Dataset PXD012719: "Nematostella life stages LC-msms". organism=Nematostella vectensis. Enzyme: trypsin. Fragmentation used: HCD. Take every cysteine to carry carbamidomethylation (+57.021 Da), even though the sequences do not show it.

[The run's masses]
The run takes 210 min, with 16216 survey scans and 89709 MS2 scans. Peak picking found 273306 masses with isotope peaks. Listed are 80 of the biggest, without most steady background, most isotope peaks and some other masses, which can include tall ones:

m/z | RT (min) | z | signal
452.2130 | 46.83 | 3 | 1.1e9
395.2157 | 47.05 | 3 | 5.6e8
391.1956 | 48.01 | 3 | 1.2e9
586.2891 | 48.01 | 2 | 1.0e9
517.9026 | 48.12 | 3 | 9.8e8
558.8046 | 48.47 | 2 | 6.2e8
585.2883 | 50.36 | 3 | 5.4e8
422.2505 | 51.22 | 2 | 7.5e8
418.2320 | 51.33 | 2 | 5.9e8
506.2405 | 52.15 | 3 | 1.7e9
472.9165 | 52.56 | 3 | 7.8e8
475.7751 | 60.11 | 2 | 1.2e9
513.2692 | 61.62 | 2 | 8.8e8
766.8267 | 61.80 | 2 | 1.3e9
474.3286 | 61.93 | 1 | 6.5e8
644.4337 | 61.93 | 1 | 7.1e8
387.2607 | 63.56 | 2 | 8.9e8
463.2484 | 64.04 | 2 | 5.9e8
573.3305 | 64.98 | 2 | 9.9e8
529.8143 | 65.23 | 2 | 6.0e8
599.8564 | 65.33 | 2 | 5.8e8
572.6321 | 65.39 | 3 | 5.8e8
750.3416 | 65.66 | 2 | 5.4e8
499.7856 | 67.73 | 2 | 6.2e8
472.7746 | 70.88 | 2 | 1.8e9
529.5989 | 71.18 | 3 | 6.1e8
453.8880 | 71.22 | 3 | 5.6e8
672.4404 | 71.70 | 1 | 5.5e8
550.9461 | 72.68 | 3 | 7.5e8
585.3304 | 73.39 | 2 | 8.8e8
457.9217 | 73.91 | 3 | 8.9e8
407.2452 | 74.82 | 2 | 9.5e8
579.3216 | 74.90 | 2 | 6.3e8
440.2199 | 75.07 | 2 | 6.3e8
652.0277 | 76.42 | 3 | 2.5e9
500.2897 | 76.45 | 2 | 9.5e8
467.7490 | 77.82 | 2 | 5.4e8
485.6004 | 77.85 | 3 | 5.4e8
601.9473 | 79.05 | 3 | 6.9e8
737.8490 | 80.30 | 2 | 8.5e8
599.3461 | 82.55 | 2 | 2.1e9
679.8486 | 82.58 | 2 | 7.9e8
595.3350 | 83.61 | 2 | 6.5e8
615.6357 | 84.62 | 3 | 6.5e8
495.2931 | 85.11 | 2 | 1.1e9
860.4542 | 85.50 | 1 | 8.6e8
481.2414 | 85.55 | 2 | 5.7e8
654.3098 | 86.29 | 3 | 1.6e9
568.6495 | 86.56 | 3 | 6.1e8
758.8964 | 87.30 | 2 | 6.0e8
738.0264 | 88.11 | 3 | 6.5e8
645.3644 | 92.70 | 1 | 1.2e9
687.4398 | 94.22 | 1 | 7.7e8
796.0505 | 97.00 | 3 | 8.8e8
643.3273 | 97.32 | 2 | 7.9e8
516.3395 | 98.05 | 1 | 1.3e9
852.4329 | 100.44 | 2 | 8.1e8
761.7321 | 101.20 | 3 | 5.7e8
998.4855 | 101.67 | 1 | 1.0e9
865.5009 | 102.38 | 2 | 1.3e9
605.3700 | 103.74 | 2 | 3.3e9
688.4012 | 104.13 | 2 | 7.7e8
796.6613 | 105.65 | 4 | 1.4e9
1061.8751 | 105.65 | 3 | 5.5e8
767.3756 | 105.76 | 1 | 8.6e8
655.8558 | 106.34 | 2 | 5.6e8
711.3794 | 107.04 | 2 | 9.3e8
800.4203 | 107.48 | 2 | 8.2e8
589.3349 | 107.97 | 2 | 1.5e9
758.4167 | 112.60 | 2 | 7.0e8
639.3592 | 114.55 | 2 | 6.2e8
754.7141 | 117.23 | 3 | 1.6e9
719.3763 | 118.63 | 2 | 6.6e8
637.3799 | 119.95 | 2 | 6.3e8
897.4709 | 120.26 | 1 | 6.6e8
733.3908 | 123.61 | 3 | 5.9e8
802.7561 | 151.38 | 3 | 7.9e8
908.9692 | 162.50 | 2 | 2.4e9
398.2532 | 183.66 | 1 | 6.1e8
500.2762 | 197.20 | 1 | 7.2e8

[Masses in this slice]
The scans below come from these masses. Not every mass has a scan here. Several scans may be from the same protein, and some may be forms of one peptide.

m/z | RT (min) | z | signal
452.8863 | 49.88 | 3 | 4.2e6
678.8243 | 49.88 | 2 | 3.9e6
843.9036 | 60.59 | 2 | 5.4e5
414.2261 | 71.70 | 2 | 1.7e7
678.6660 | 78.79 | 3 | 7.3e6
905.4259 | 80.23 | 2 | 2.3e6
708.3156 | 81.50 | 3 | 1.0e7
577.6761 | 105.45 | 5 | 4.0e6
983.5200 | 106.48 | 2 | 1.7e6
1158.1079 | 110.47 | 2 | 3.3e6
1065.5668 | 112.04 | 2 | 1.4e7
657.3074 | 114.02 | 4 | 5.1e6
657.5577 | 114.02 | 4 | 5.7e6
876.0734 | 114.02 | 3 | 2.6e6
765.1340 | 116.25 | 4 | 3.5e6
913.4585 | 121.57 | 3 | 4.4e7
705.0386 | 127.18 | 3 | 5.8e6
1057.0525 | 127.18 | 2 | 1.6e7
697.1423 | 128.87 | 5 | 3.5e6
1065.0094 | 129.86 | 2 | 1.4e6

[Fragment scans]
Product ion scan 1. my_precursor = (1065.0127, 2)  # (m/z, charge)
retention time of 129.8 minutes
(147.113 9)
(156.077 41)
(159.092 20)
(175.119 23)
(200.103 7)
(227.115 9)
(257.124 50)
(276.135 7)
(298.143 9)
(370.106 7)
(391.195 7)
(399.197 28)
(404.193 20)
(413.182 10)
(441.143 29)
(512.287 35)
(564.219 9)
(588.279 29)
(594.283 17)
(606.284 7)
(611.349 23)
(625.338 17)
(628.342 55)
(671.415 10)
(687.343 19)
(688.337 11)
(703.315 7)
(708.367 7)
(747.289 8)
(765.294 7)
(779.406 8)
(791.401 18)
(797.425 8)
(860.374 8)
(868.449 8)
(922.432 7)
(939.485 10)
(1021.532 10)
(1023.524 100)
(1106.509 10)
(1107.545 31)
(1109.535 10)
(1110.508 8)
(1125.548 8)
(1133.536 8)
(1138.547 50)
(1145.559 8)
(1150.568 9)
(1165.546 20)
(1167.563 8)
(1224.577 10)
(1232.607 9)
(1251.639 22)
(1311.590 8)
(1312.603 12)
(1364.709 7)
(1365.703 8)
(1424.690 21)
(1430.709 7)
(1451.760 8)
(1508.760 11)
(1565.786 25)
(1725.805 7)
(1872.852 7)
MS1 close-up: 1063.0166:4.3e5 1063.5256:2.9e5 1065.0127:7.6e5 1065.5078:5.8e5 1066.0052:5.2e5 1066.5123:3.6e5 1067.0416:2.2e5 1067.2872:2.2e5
Peptide matches:
- GAQFCGGSLIDPEWVLTAAH (99%)
Annotation: 1023.524 = y9; 1138.547 = y10; 257.124 = b3; 156.077 = y1; 512.287 = y5; 399.197 = y4; 1565.786 = y15; 611.349 = y6; 1251.639 = y11; 159.092 = imm W; 404.193 = b4; 1508.760 = y14; 1106.509 = b11; 413.182 = int(PEW); 564.219 = b5; 227.115 = y2; 779.406 = y7-18; 1365.703 = y12 13C; 860.374 = b9-18; 1451.760 = y13; 797.425 = y7; 747.289 = b8-18; 1364.709 = y12; 1725.805 = y16; 276.135 = int(QF); 765.294 = b8; 200.103 = int(AQ)

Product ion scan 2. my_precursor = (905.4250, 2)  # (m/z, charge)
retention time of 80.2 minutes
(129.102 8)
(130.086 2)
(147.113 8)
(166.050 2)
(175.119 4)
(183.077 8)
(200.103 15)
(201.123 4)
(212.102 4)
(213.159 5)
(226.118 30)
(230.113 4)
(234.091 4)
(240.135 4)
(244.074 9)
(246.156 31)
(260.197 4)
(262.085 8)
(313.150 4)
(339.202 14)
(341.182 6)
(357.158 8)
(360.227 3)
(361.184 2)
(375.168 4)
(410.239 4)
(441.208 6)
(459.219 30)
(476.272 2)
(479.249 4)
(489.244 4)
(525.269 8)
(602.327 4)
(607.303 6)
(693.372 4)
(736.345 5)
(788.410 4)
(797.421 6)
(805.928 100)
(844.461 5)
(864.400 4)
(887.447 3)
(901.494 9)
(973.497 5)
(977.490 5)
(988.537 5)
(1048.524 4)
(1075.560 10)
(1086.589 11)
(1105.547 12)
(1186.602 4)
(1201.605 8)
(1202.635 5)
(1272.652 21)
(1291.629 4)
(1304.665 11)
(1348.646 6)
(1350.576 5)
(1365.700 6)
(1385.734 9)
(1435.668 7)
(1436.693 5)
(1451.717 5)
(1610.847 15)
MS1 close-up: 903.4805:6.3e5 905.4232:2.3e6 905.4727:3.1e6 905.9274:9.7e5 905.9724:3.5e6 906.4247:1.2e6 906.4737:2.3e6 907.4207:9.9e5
Peptide matches:
- CTISGWGALQEGAGSTSK (99%)
Annotation: 1105.547 = y12; 244.074 = b2-18; 262.085 = b2; 147.113 = y1; 129.102 = y1-18; 357.158 = b3-18; 1435.668 = y15; 607.303 = y7; 1348.646 = y14; 977.490 = y10; 736.345 = y8; 1048.524 = y11; 864.400 = y9; 234.091 = a2; 489.244 = y10^2; 479.249 = y5; 1291.629 = y13; 375.168 = b3; 130.086 = y1-17

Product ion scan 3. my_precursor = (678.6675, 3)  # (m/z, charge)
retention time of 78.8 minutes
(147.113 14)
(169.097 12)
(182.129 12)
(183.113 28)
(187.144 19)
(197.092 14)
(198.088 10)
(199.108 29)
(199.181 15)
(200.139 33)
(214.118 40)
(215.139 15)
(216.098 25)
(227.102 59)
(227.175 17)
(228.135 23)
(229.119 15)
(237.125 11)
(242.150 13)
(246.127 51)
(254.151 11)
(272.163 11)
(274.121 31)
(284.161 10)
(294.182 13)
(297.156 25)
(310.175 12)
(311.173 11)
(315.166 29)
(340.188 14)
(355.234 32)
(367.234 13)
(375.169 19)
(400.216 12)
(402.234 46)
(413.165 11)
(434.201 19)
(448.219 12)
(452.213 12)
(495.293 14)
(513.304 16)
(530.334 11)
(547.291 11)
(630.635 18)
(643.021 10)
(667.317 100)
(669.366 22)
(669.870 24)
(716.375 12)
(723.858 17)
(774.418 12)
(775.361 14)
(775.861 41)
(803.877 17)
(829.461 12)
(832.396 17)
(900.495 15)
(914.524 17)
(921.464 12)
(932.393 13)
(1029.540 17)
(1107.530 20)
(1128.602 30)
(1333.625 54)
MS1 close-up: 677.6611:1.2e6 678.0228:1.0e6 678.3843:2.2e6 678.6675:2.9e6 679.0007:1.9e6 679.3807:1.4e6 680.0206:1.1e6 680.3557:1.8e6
Peptide matches:
- VNTICLPEADDEFKPGTK (99%)
Annotation: 667.317 = y12^2; 1333.625 = y12; 402.234 = y4; 214.118 = b2; 315.166 = b3; 297.156 = b3-18; 1107.530 = y10; 375.169 = int(TIC); 723.858 = y13^2; 803.877 = y14^2; 513.304 = y5-17; 147.113 = y1; 197.092 = b2-17; 340.188 = int(LPE); 921.464 = y8; 530.334 = y5; 413.165 = int(PEAD)

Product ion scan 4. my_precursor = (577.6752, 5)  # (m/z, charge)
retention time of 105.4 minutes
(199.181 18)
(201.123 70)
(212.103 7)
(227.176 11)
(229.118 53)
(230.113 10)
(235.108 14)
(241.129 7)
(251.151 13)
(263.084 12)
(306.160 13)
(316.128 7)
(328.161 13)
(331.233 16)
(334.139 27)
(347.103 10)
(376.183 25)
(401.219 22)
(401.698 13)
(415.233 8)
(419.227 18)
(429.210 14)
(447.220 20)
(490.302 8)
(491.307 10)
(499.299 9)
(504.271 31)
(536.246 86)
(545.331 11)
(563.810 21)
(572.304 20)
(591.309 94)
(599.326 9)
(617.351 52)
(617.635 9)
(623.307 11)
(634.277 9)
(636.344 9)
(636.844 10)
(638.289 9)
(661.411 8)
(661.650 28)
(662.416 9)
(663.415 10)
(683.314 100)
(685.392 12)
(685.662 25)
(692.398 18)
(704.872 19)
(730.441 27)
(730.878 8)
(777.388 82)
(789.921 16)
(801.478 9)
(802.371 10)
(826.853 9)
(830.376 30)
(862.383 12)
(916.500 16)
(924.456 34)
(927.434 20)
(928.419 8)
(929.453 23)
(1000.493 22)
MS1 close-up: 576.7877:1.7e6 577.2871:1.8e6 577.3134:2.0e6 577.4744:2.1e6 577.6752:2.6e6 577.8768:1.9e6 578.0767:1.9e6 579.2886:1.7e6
Peptide matches:
- TRYDFFADCEGLHGASLNHFVDALK as its M+1 isotope (99%)
Annotation: 683.314 = b5; 536.246 = b4; 830.376 = b6; 661.650 = y18^3; 334.139 = int(FAD); 572.304 = y10^2; 704.872 = y13^2; 692.398 = y6; 331.233 = y3; 789.921 = y15^2; 545.331 = y5; 623.307 = y17^3; 347.103 = int(ADC); 636.844 = y12^2 13C; 636.344 = y12^2; 826.853 = b14-17^2; 415.233 = y7^2; 241.129 = b2-17

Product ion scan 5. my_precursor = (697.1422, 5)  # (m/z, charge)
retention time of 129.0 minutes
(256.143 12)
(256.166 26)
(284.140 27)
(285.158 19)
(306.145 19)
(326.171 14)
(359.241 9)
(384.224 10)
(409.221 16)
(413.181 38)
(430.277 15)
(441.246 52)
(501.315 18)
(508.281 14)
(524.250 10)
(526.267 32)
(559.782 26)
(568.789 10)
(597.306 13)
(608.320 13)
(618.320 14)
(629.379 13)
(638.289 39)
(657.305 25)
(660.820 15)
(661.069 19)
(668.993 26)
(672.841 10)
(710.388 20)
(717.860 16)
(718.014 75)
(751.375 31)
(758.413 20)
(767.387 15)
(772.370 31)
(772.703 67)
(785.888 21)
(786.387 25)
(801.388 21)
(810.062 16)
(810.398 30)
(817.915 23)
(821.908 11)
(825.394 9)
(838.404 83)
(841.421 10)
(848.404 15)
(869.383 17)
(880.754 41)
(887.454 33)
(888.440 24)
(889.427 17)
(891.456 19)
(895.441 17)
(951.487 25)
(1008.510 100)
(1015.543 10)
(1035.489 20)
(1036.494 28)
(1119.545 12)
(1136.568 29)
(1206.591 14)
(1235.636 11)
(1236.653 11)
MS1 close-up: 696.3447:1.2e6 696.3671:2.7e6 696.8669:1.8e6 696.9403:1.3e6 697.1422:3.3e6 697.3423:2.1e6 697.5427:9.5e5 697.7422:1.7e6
Peptide matches:
- ALPWEIMPDLYFYRDPEEAEKEEQAALAR as its M+1 isotope (99%)
Annotation: 718.014 = y18^3; 772.703 = y19^3 13C; 880.754 = y22^3; 413.181 = int(PWE); 887.454 = y8; 526.267 = int(LPWE); 772.370 = y19^3; 810.398 = y20^3 13C; 1036.494 = b9-18 13C; 256.166 = int(AAL); 668.993 = y17^3; 657.305 = int(PWEIM); 786.387 = y14^2 13C; 785.888 = y14^2; 1035.489 = b9-18; 710.388 = b6; 758.413 = y7; 501.315 = y5; 810.062 = y20^3; 430.277 = y4; 848.404 = y21^3; 508.281 = y9^2; 326.171 = int(PDL); 608.320 = y11^2; 629.379 = y6; 597.306 = b5; 1015.543 = y9; 841.421 = b7; 384.224 = int(QAAL); 672.841 = y12^2; 359.241 = y3

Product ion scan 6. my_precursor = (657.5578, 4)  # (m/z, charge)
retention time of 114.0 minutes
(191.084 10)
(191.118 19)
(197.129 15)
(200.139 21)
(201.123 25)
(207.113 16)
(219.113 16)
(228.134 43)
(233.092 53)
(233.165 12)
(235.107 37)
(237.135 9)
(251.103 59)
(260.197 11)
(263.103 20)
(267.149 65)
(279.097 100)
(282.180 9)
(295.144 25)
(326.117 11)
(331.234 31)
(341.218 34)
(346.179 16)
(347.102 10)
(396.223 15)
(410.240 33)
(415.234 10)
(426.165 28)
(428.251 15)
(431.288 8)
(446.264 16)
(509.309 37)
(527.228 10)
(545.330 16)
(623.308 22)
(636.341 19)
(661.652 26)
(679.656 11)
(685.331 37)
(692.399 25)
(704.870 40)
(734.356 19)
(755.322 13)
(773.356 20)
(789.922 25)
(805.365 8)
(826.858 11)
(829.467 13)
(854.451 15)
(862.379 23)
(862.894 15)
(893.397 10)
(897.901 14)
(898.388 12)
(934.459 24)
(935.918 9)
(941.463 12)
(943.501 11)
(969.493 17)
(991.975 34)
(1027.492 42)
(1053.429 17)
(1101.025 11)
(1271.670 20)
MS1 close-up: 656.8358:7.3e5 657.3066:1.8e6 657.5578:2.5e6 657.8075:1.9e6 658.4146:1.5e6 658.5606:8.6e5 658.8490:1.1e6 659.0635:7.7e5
Peptide matches:
- YDFFADCEGLHGASLNHFVDALK as its M+1 isotope (99%)
Annotation: 279.097 = b2; 267.149 = int(FF-28); 251.103 = a2; 228.134 = int(LN); 1027.492 = y19^2; 704.870 = y13^2; 235.107 = int(DF-28); 685.331 = y19^3; 991.975 = y18^2; 331.234 = y3; 426.165 = b3; 661.652 = y18^3; 295.144 = int(FF); 201.123 = int(SL); 692.399 = y6; 789.922 = y15^2; 934.459 = y17^2; 623.308 = y17^3; 200.139 = int(LN-28); 263.103 = int(DF); 1271.670 = y12; 191.118 = int(FA-28); 734.356 = y20^3; 636.341 = y12^2; 219.113 = int(FA); 545.330 = y5; 446.264 = y4; 854.451 = y16^2; 428.251 = y4-18; 1101.025 = y20^2; 260.197 = y2; 943.501 = y8; 347.102 = int(ADC); 415.234 = y7^2

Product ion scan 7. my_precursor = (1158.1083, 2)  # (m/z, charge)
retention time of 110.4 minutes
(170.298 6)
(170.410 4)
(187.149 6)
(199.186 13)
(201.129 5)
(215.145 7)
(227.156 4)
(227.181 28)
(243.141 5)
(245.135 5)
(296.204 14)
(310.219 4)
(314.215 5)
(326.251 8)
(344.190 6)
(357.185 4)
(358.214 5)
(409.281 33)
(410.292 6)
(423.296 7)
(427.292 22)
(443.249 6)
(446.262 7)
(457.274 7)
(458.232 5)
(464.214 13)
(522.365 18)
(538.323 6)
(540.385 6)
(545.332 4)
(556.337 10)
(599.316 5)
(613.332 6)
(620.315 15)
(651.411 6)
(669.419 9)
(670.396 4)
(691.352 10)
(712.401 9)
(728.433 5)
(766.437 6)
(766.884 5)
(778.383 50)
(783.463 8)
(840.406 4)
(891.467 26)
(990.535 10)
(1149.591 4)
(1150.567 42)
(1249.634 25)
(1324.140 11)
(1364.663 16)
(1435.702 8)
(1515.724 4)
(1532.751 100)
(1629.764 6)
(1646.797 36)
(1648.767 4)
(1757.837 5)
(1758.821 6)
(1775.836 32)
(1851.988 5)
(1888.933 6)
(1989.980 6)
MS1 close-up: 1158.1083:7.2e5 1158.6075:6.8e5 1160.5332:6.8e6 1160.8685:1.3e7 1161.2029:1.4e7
Peptide matches:
- IIVTIENPADVCVISARPYGQ (99%)
Annotation: 1532.751 = y14; 778.383 = y7; 1150.567 = y10; 1646.797 = y15; 409.281 = b4-18; 1775.836 = y16; 891.467 = y8; 1249.634 = y11; 427.292 = b4; 522.365 = b5-18; 1364.663 = y12; 620.315 = y5; 464.214 = y4; 691.352 = y6; 990.535 = y9; 669.419 = b6; 1435.702 = y13; 783.463 = b7; 1888.933 = y17; 1989.980 = y18; 1758.821 = y16-17; 443.249 = int(VTIE); 1629.764 = y15-17; 651.411 = b6-18; 766.437 = b7-17; 766.884 = y14^2; 1757.837 = y16-18; 1851.988 = b17; 1149.591 = p-17^2; 1515.724 = y14-17

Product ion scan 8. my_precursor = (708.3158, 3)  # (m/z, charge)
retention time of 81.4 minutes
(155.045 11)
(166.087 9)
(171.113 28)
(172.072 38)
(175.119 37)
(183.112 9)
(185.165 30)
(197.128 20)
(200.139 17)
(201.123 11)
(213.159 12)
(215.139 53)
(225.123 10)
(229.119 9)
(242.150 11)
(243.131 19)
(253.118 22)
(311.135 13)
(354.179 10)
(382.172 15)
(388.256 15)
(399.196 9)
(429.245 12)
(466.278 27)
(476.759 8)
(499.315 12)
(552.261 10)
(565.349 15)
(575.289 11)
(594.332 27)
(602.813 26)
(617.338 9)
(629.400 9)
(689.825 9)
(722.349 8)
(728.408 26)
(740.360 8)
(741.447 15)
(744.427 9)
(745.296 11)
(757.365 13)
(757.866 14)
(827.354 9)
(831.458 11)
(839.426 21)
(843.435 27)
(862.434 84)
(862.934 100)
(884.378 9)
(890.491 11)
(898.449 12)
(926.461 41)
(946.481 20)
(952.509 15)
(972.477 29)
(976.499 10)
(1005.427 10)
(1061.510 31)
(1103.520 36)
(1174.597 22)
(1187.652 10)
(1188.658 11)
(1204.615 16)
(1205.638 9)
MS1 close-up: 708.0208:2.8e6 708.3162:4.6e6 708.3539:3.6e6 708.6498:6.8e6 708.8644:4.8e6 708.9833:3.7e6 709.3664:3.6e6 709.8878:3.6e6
Peptide matches:
- LGANNCDFQMEDYVYKR (99%)
Annotation: 175.119 = y1; 1103.520 = y8; 972.477 = y7; 171.113 = b2; 466.278 = y3; 843.435 = y6; 728.408 = y5; 565.349 = y4; 745.296 = b7; 242.150 = b3; 1005.427 = y16^2; 552.261 = y8^2; 884.378 = y13^2; 827.354 = y12^2; 689.825 = y10^2

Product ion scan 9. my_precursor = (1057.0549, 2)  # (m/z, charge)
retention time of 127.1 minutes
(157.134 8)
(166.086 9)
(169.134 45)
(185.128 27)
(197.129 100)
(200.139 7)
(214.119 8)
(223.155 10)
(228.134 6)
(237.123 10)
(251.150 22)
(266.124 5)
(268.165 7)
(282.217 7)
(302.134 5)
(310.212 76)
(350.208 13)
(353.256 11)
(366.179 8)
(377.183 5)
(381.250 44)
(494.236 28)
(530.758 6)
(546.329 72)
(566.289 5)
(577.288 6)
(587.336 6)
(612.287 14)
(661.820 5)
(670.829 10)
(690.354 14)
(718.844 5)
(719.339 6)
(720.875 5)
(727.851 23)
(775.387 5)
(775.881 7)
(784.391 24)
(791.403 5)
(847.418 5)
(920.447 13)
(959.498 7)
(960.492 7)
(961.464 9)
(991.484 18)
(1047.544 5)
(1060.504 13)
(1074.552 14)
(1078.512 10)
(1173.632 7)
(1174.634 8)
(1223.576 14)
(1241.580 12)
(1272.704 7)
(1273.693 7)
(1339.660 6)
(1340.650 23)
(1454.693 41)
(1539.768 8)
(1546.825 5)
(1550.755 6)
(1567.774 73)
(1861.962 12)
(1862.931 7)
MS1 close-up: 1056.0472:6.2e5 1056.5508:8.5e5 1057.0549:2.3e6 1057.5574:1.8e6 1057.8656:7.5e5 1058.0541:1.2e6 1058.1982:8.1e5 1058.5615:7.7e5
Peptide matches:
- IDHQPVTEASYVNIPVIAF (99%)
Annotation: 197.129 = int(PV); 310.212 = int(IPV); 1567.774 = b14; 546.329 = y5; 169.134 = int(PV-28); 381.250 = int(PVIA); 1454.693 = b13; 494.236 = b4; 185.128 = int(IA); 784.391 = b14^2; 1340.650 = b12; 727.851 = b13^2; 991.484 = b9; 690.354 = b6; 1223.576 = b11-18; 612.287 = b11-18^2; 1060.504 = b10-18; 920.447 = b8; 350.208 = y3; 1241.580 = b11; 1078.512 = b10; 670.829 = b12^2; 237.123 = y2; 166.086 = y1; 366.179 = b3; 214.119 = int(VN); 157.134 = int(IA-28); 200.139 = int(NI-28); 775.881 = b14-17^2; 719.339 = b13-17^2; 228.134 = int(NI); 1550.755 = b14-17; 530.758 = b10-18^2; 661.820 = b12-18^2; 718.844 = b13-18^2; 377.183 = int(YVN); 775.387 = b14-18^2; 302.134 = int(TEA); 791.403 = b7; 266.124 = int(HQ)

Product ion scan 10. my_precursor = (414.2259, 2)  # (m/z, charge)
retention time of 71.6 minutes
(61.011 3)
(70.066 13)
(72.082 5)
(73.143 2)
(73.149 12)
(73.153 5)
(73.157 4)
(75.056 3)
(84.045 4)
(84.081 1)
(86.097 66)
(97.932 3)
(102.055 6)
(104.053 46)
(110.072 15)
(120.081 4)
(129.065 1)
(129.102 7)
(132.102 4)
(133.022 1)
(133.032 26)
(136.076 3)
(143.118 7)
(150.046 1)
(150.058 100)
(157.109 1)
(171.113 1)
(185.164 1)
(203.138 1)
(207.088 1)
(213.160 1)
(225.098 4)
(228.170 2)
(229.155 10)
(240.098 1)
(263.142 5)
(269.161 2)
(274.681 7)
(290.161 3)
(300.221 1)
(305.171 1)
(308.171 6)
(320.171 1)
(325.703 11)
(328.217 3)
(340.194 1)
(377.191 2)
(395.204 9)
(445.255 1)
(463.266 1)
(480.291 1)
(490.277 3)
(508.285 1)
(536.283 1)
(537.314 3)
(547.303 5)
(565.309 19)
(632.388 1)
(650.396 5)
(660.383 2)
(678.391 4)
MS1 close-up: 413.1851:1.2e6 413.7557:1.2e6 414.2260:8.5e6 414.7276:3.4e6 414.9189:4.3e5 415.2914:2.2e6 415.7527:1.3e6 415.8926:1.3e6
Peptide matches:
- GIHSIGLM (99%)
Annotation: 150.058 = y1; 86.097 = imm L/I; 104.053 = imm M; 565.309 = b6; 110.072 = imm H; 395.204 = b4; 143.118 = a2; 308.171 = b3; 547.303 = b6-18; 650.396 = a7; 263.142 = y2; 225.098 = int(HS); 678.391 = b7; 537.314 = a6; 490.277 = b5-18; 290.161 = b3-18; 377.191 = b4-18; 660.383 = b7-18; 508.285 = b5; 480.291 = a5; 171.113 = b2; 207.088 = int(HS-18); 320.171 = y6-18^2

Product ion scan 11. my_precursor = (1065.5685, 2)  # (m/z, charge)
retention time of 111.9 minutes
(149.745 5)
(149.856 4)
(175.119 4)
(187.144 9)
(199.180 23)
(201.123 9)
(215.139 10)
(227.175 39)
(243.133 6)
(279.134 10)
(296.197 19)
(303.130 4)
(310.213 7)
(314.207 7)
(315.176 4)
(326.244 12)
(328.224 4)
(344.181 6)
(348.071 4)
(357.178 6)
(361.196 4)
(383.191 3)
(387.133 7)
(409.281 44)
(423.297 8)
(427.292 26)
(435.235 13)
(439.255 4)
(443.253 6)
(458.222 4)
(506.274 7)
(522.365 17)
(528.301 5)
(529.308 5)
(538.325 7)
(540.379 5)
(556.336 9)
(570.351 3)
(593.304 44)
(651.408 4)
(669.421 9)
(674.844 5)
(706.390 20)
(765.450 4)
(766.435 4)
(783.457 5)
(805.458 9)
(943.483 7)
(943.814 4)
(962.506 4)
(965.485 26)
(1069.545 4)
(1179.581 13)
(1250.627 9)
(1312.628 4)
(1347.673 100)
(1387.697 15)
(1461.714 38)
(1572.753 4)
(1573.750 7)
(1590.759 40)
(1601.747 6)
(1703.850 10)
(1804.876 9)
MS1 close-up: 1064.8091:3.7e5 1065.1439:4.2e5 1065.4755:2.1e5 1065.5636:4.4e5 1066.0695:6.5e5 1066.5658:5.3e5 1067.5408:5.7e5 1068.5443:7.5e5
Compared with scan 7, the neutral mass is about 185.08 Da lighter. Recurring here: scan 7's b4, b6 and b7. Moved by the same mass: that scan's y4 to 279.134 (y2 here), y5 to 435.235 (y3 here), y6 to 506.274 (y4 here), y7 to 593.304 (y5 here), y8 to 706.390 (y6 here).
Peptide matches:
- IIVTIENPADVCVISARPY (99%)
Annotation: 1347.673 = y12; 593.304 = y5; 409.281 = b4-18; 1590.759 = y14; 227.175 = b2; 1461.714 = y13; 965.485 = y8; 427.292 = b4; 199.180 = a2; 706.390 = y6; 296.197 = int(IVT-18); 522.365 = b5-18; 435.235 = y3; 1179.581 = y10; 326.244 = b3; 215.139 = int(TI); 1703.850 = y15; 279.134 = y2; 201.123 = int(VT); 805.458 = y7; 669.421 = b6; 1804.876 = y16; 187.144 = int(TI-28); 1250.627 = y11; 1573.750 = y14-17; 314.207 = int(IVT); 506.274 = y4; 943.483 = y17-18^2; 443.253 = int(VTIE); 344.181 = int(TIE); 243.133 = int(IE); 357.178 = int(IEN); 783.457 = b7; 540.379 = b5; 1572.753 = y14-18; 458.222 = int(TIEN); 766.435 = b7-17; 765.450 = b7-18; 315.176 = int(SAR); 651.408 = b6-18; 383.191 = int(PADV)

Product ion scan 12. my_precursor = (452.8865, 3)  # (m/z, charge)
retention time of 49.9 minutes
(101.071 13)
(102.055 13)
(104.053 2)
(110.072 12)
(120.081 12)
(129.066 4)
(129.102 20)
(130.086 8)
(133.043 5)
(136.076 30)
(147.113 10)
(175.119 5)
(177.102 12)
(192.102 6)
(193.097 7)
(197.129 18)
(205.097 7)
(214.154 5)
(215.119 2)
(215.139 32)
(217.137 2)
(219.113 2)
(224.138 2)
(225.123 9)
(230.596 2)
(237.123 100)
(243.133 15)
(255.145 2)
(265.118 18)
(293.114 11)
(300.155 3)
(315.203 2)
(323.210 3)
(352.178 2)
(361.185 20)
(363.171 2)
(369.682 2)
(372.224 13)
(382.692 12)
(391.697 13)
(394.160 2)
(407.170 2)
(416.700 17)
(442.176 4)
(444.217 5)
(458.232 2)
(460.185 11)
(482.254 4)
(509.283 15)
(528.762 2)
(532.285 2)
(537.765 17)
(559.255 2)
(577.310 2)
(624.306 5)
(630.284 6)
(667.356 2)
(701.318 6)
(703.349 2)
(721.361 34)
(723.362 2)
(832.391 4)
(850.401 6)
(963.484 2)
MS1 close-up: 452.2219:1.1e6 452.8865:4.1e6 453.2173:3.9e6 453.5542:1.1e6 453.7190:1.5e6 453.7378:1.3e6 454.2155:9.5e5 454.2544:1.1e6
Peptide matches:
- TYEIEPDHGPAK (99%)
Annotation: 237.123 = a2; 721.361 = y7; 215.139 = int(EI-28); 136.076 = imm Y; 129.102 = y1-18; 361.185 = y7^2; 265.118 = b2; 416.700 = y8-18^2; 537.765 = y10-18^2; 243.133 = int(EI); 509.283 = y5; 372.224 = y4; 102.055 = imm E; 110.072 = imm H; 293.114 = int(YE); 147.113 = y1; 225.123 = int(EI-18); 130.086 = y1-17; 850.401 = y8; 624.306 = y6; 832.391 = y8-18; 703.349 = y7-18; 315.203 = y3; 352.178 = y7-18^2; 394.160 = b3; 255.145 = y5^2; 407.170 = int(PDHG); 963.484 = y9

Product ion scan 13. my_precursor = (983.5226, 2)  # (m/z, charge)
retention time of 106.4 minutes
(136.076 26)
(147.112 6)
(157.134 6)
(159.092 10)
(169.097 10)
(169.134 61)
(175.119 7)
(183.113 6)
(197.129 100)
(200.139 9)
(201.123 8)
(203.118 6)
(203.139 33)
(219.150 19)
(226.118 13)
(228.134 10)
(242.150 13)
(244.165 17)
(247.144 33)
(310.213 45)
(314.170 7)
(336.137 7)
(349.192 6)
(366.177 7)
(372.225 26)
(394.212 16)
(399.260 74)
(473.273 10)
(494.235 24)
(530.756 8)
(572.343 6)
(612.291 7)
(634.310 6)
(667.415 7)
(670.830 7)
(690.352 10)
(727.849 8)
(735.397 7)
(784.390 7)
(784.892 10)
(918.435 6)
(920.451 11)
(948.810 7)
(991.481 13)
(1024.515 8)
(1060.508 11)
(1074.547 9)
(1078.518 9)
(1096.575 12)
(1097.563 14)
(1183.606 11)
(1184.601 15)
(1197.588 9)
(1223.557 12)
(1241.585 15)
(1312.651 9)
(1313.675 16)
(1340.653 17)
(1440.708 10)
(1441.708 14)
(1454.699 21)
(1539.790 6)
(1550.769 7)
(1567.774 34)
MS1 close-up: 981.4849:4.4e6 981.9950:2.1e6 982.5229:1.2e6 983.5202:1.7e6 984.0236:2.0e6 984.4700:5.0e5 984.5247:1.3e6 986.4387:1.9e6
Relative to scan 9, the neutral mass is about 147.06 Da lighter. The peaks in common include that scan's b10, b11, b12, b12^2, b13, b13^2, b14 and b14^2. Moved by the same mass: that scan's y3 to 203.139 (y2 here), y5 to 399.260 (y4 here).
Peptide matches:
- IDHQPVTEASYVNIPVIA (99%)
Annotation: 399.260 = y4; 310.213 = int(IPV); 1567.774 = b14; 203.139 = y2; 136.076 = imm Y; 494.235 = b4; 1454.699 = b13; 1340.653 = b12; 1241.585 = b11; 991.481 = b9; 1223.557 = b11-18; 1060.508 = b10-18; 920.451 = b8; 784.892 = b14^2 13C; 690.352 = b6; 1078.518 = b10; 1312.651 = a12; 727.849 = b13^2; 201.123 = a2; 530.756 = b10-18^2; 612.291 = b11-18^2; 366.177 = b3; 784.390 = b14^2; 670.830 = b12^2; 1550.769 = b14-17; 1539.790 = a14

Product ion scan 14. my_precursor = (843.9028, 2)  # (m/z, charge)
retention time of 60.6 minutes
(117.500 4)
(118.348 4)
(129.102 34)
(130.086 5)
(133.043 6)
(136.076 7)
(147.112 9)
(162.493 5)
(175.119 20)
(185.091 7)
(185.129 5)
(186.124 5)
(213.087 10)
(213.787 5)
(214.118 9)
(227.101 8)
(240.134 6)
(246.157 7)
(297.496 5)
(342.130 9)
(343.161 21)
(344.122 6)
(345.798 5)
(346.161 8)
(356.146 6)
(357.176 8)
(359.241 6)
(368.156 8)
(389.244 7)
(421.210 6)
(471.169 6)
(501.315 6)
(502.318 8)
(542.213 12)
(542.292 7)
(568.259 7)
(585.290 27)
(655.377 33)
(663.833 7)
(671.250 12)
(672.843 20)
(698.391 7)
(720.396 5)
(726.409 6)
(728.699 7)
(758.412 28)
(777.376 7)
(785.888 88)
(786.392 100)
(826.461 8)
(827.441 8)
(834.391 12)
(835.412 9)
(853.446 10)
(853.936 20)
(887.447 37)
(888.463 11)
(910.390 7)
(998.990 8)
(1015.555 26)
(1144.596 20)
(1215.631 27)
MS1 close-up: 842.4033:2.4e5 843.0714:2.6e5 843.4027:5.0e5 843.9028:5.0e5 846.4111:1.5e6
Peptide matches:
- DPEEAEKEEQAALAR as its M+1 isotope (99%)
Annotation: 786.392 = y14^2 13C; 785.888 = y14^2; 758.412 = y7; 1215.631 = y11; 1015.555 = y9; 175.119 = y1; 1144.596 = y10; 672.843 = y12^2; 542.213 = b5; 671.250 = b6; 834.391 = p-18^2; 213.087 = b2; 342.130 = b3; 502.318 = y5 13C; 227.101 = int(PE); 185.091 = a2; 246.157 = y2; 910.390 = b8-18; 777.376 = y14-17^2; 663.833 = y12-18^2; 471.169 = b4; 501.315 = y5; 356.146 = int(PEE); 359.241 = y3; 185.129 = int(AL)

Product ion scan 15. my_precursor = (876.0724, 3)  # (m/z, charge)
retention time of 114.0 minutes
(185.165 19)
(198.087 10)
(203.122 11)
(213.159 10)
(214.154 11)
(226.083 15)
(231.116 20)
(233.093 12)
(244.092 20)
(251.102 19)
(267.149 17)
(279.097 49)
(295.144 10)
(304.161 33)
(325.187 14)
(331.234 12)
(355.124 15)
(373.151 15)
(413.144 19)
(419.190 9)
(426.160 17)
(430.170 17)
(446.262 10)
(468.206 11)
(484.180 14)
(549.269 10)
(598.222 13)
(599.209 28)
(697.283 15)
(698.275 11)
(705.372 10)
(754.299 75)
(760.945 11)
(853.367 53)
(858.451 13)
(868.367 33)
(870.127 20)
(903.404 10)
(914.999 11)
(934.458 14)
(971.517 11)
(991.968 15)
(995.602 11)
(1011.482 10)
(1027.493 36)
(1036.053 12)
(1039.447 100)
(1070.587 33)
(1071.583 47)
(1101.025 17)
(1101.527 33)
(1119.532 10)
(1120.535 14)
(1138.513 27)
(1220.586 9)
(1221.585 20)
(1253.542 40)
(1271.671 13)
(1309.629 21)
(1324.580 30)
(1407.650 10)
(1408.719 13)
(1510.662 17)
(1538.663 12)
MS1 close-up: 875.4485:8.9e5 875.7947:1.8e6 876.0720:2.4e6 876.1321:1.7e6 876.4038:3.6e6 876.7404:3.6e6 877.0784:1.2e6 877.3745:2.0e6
Peptide matches:
- YDFFADCEGLHGASLNHFVDALK (90%)
Annotation: 279.097 = b2; 1027.493 = y19^2; 1101.527 = y20^2 13C; 251.102 = a2; 426.160 = b3; 1101.025 = y20^2; 991.968 = y18^2; 934.458 = y17^2; 1408.719 = y13; 1271.671 = y12; 331.234 = y3; 446.262 = y4

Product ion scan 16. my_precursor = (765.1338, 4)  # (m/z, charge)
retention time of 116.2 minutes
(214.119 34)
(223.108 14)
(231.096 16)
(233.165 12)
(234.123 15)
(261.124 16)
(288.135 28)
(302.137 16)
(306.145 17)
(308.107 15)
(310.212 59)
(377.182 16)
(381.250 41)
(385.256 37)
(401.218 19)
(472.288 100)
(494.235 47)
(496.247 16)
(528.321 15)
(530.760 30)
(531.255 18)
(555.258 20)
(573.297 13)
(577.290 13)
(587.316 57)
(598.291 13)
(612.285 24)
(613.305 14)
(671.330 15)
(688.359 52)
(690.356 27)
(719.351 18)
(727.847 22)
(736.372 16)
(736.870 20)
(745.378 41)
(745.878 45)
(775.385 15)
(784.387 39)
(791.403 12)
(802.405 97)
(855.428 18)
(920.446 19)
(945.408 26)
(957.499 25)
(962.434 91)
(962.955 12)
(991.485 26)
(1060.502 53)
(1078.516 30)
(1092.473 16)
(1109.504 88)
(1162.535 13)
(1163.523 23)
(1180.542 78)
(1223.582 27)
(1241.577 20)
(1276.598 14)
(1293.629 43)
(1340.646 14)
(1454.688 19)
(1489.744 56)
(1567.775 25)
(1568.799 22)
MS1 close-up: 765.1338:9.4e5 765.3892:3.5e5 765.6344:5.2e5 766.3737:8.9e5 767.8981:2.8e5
Peptide matches:
- IDHQPVTEASYVNIPVIAFCNTDSPLR as its M+1 isotope (99%)
Annotation: 472.288 = y4; 802.405 = y7; 962.434 = y8; 1109.504 = y9; 1180.542 = y10; 310.212 = int(IPV); 587.316 = y5; 1489.744 = y13; 1060.502 = b10-18; 688.359 = y6; 494.235 = b4; 745.878 = y13^2 13C; 1293.629 = y11; 745.378 = y13^2; 381.250 = int(PVIA); 784.387 = b14^2; 385.256 = y3; 214.119 = int(VN); 1078.516 = b10; 530.760 = b10-18^2; 690.356 = b6; 991.485 = b9; 945.408 = y8-17; 1567.775 = b14; 612.285 = b11-18^2; 1163.523 = y10-17; 727.847 = b13^2; 736.870 = y13-17^2; 555.258 = y9^2; 1241.577 = b11; 920.446 = b8; 1454.688 = b13; 496.247 = b9^2; 1092.473 = y9-17; 377.182 = int(YVN); 231.096 = int(TE); 302.137 = int(TEA); 736.372 = y13-18^2; 775.385 = b14-18^2; 671.330 = y6-17; 308.107 = int(FC); 528.321 = int(PVIAF); 1276.598 = y11-17; 1340.646 = b12; 1162.535 = y10-18; 791.403 = b7

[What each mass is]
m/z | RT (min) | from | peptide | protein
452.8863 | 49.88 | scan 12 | TYEIEPDHGPAK | phenylalanine 4-monooxygenase (A7SX22)
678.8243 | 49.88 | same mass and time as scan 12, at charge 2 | TYEIEPDHGPAK | phenylalanine 4-monooxygenase (A7SX22)
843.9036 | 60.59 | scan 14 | DPEEAEKEEQAALAR as its M+1 isotope | v1g198553
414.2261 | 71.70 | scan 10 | GIHSIGLM | v1g198553
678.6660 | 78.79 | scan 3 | VNTICLPEADDEFKPGTK | Peptidase S1 domain-containing protein (A7RKX8)
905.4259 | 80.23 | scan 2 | CTISGWGALQEGAGSTSK | Peptidase S1 domain-containing protein (A7RKX8)
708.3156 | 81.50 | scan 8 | LGANNCDFQMEDYVYKR | v1g198553
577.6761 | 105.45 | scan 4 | TRYDFFADCEGLHGASLNHFVDALK as its M+1 isotope | phenylalanine 4-monooxygenase (A7SX22)
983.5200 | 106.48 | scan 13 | IDHQPVTEASYVNIPVIA | v1g198553
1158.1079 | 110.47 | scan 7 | IIVTIENPADVCVISARPYGQ | v1g198553
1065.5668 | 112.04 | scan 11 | IIVTIENPADVCVISARPY | v1g198553
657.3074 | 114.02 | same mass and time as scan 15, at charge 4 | YDFFADCEGLHGASLNHFVDALK | phenylalanine 4-monooxygenase (A7SX22)
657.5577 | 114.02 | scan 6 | YDFFADCEGLHGASLNHFVDALK as its M+1 isotope | phenylalanine 4-monooxygenase (A7SX22)
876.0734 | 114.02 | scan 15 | YDFFADCEGLHGASLNHFVDALK | phenylalanine 4-monooxygenase (A7SX22)
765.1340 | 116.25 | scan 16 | IDHQPVTEASYVNIPVIAFCNTDSPLR as its M+1 isotope | v1g198553
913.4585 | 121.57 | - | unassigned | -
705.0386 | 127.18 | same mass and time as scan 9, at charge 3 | IDHQPVTEASYVNIPVIAF | v1g198553
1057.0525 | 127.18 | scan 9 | IDHQPVTEASYVNIPVIAF | v1g198553
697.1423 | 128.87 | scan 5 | ALPWEIMPDLYFYRDPEEAEKEEQAALAR as its M+1 isotope | v1g198553
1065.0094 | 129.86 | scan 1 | GAQFCGGSLIDPEWVLTAAH | Peptidase S1 domain-containing protein (A7RKX8)

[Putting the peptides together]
- Scans 1, 2 and 3: 3 peptides of Peptidase S1 domain-containing protein (NEMVEDRAFT_v1g85345, A7RKX8). These scans cover residues 28-47 and 112-147 of its 240 residues.
- Scans 4, 6, 12 and 15: 3 peptides of phenylalanine 4-monooxygenase (NEMVEDRAFT_v1g237576, A7SX22). These scans cover residues 9-20 and 71-95 of its 401 residues.
- Scans 5, 7, 8, 9, 10, 11, 13, 14 and 16: 9 peptides of Small ribosomal subunit protein uS2 (v1g198553, A7RKS5). These scans cover residues 25-41, 64-84, 129-155, 167-174 and 192-220 of its 310 residues.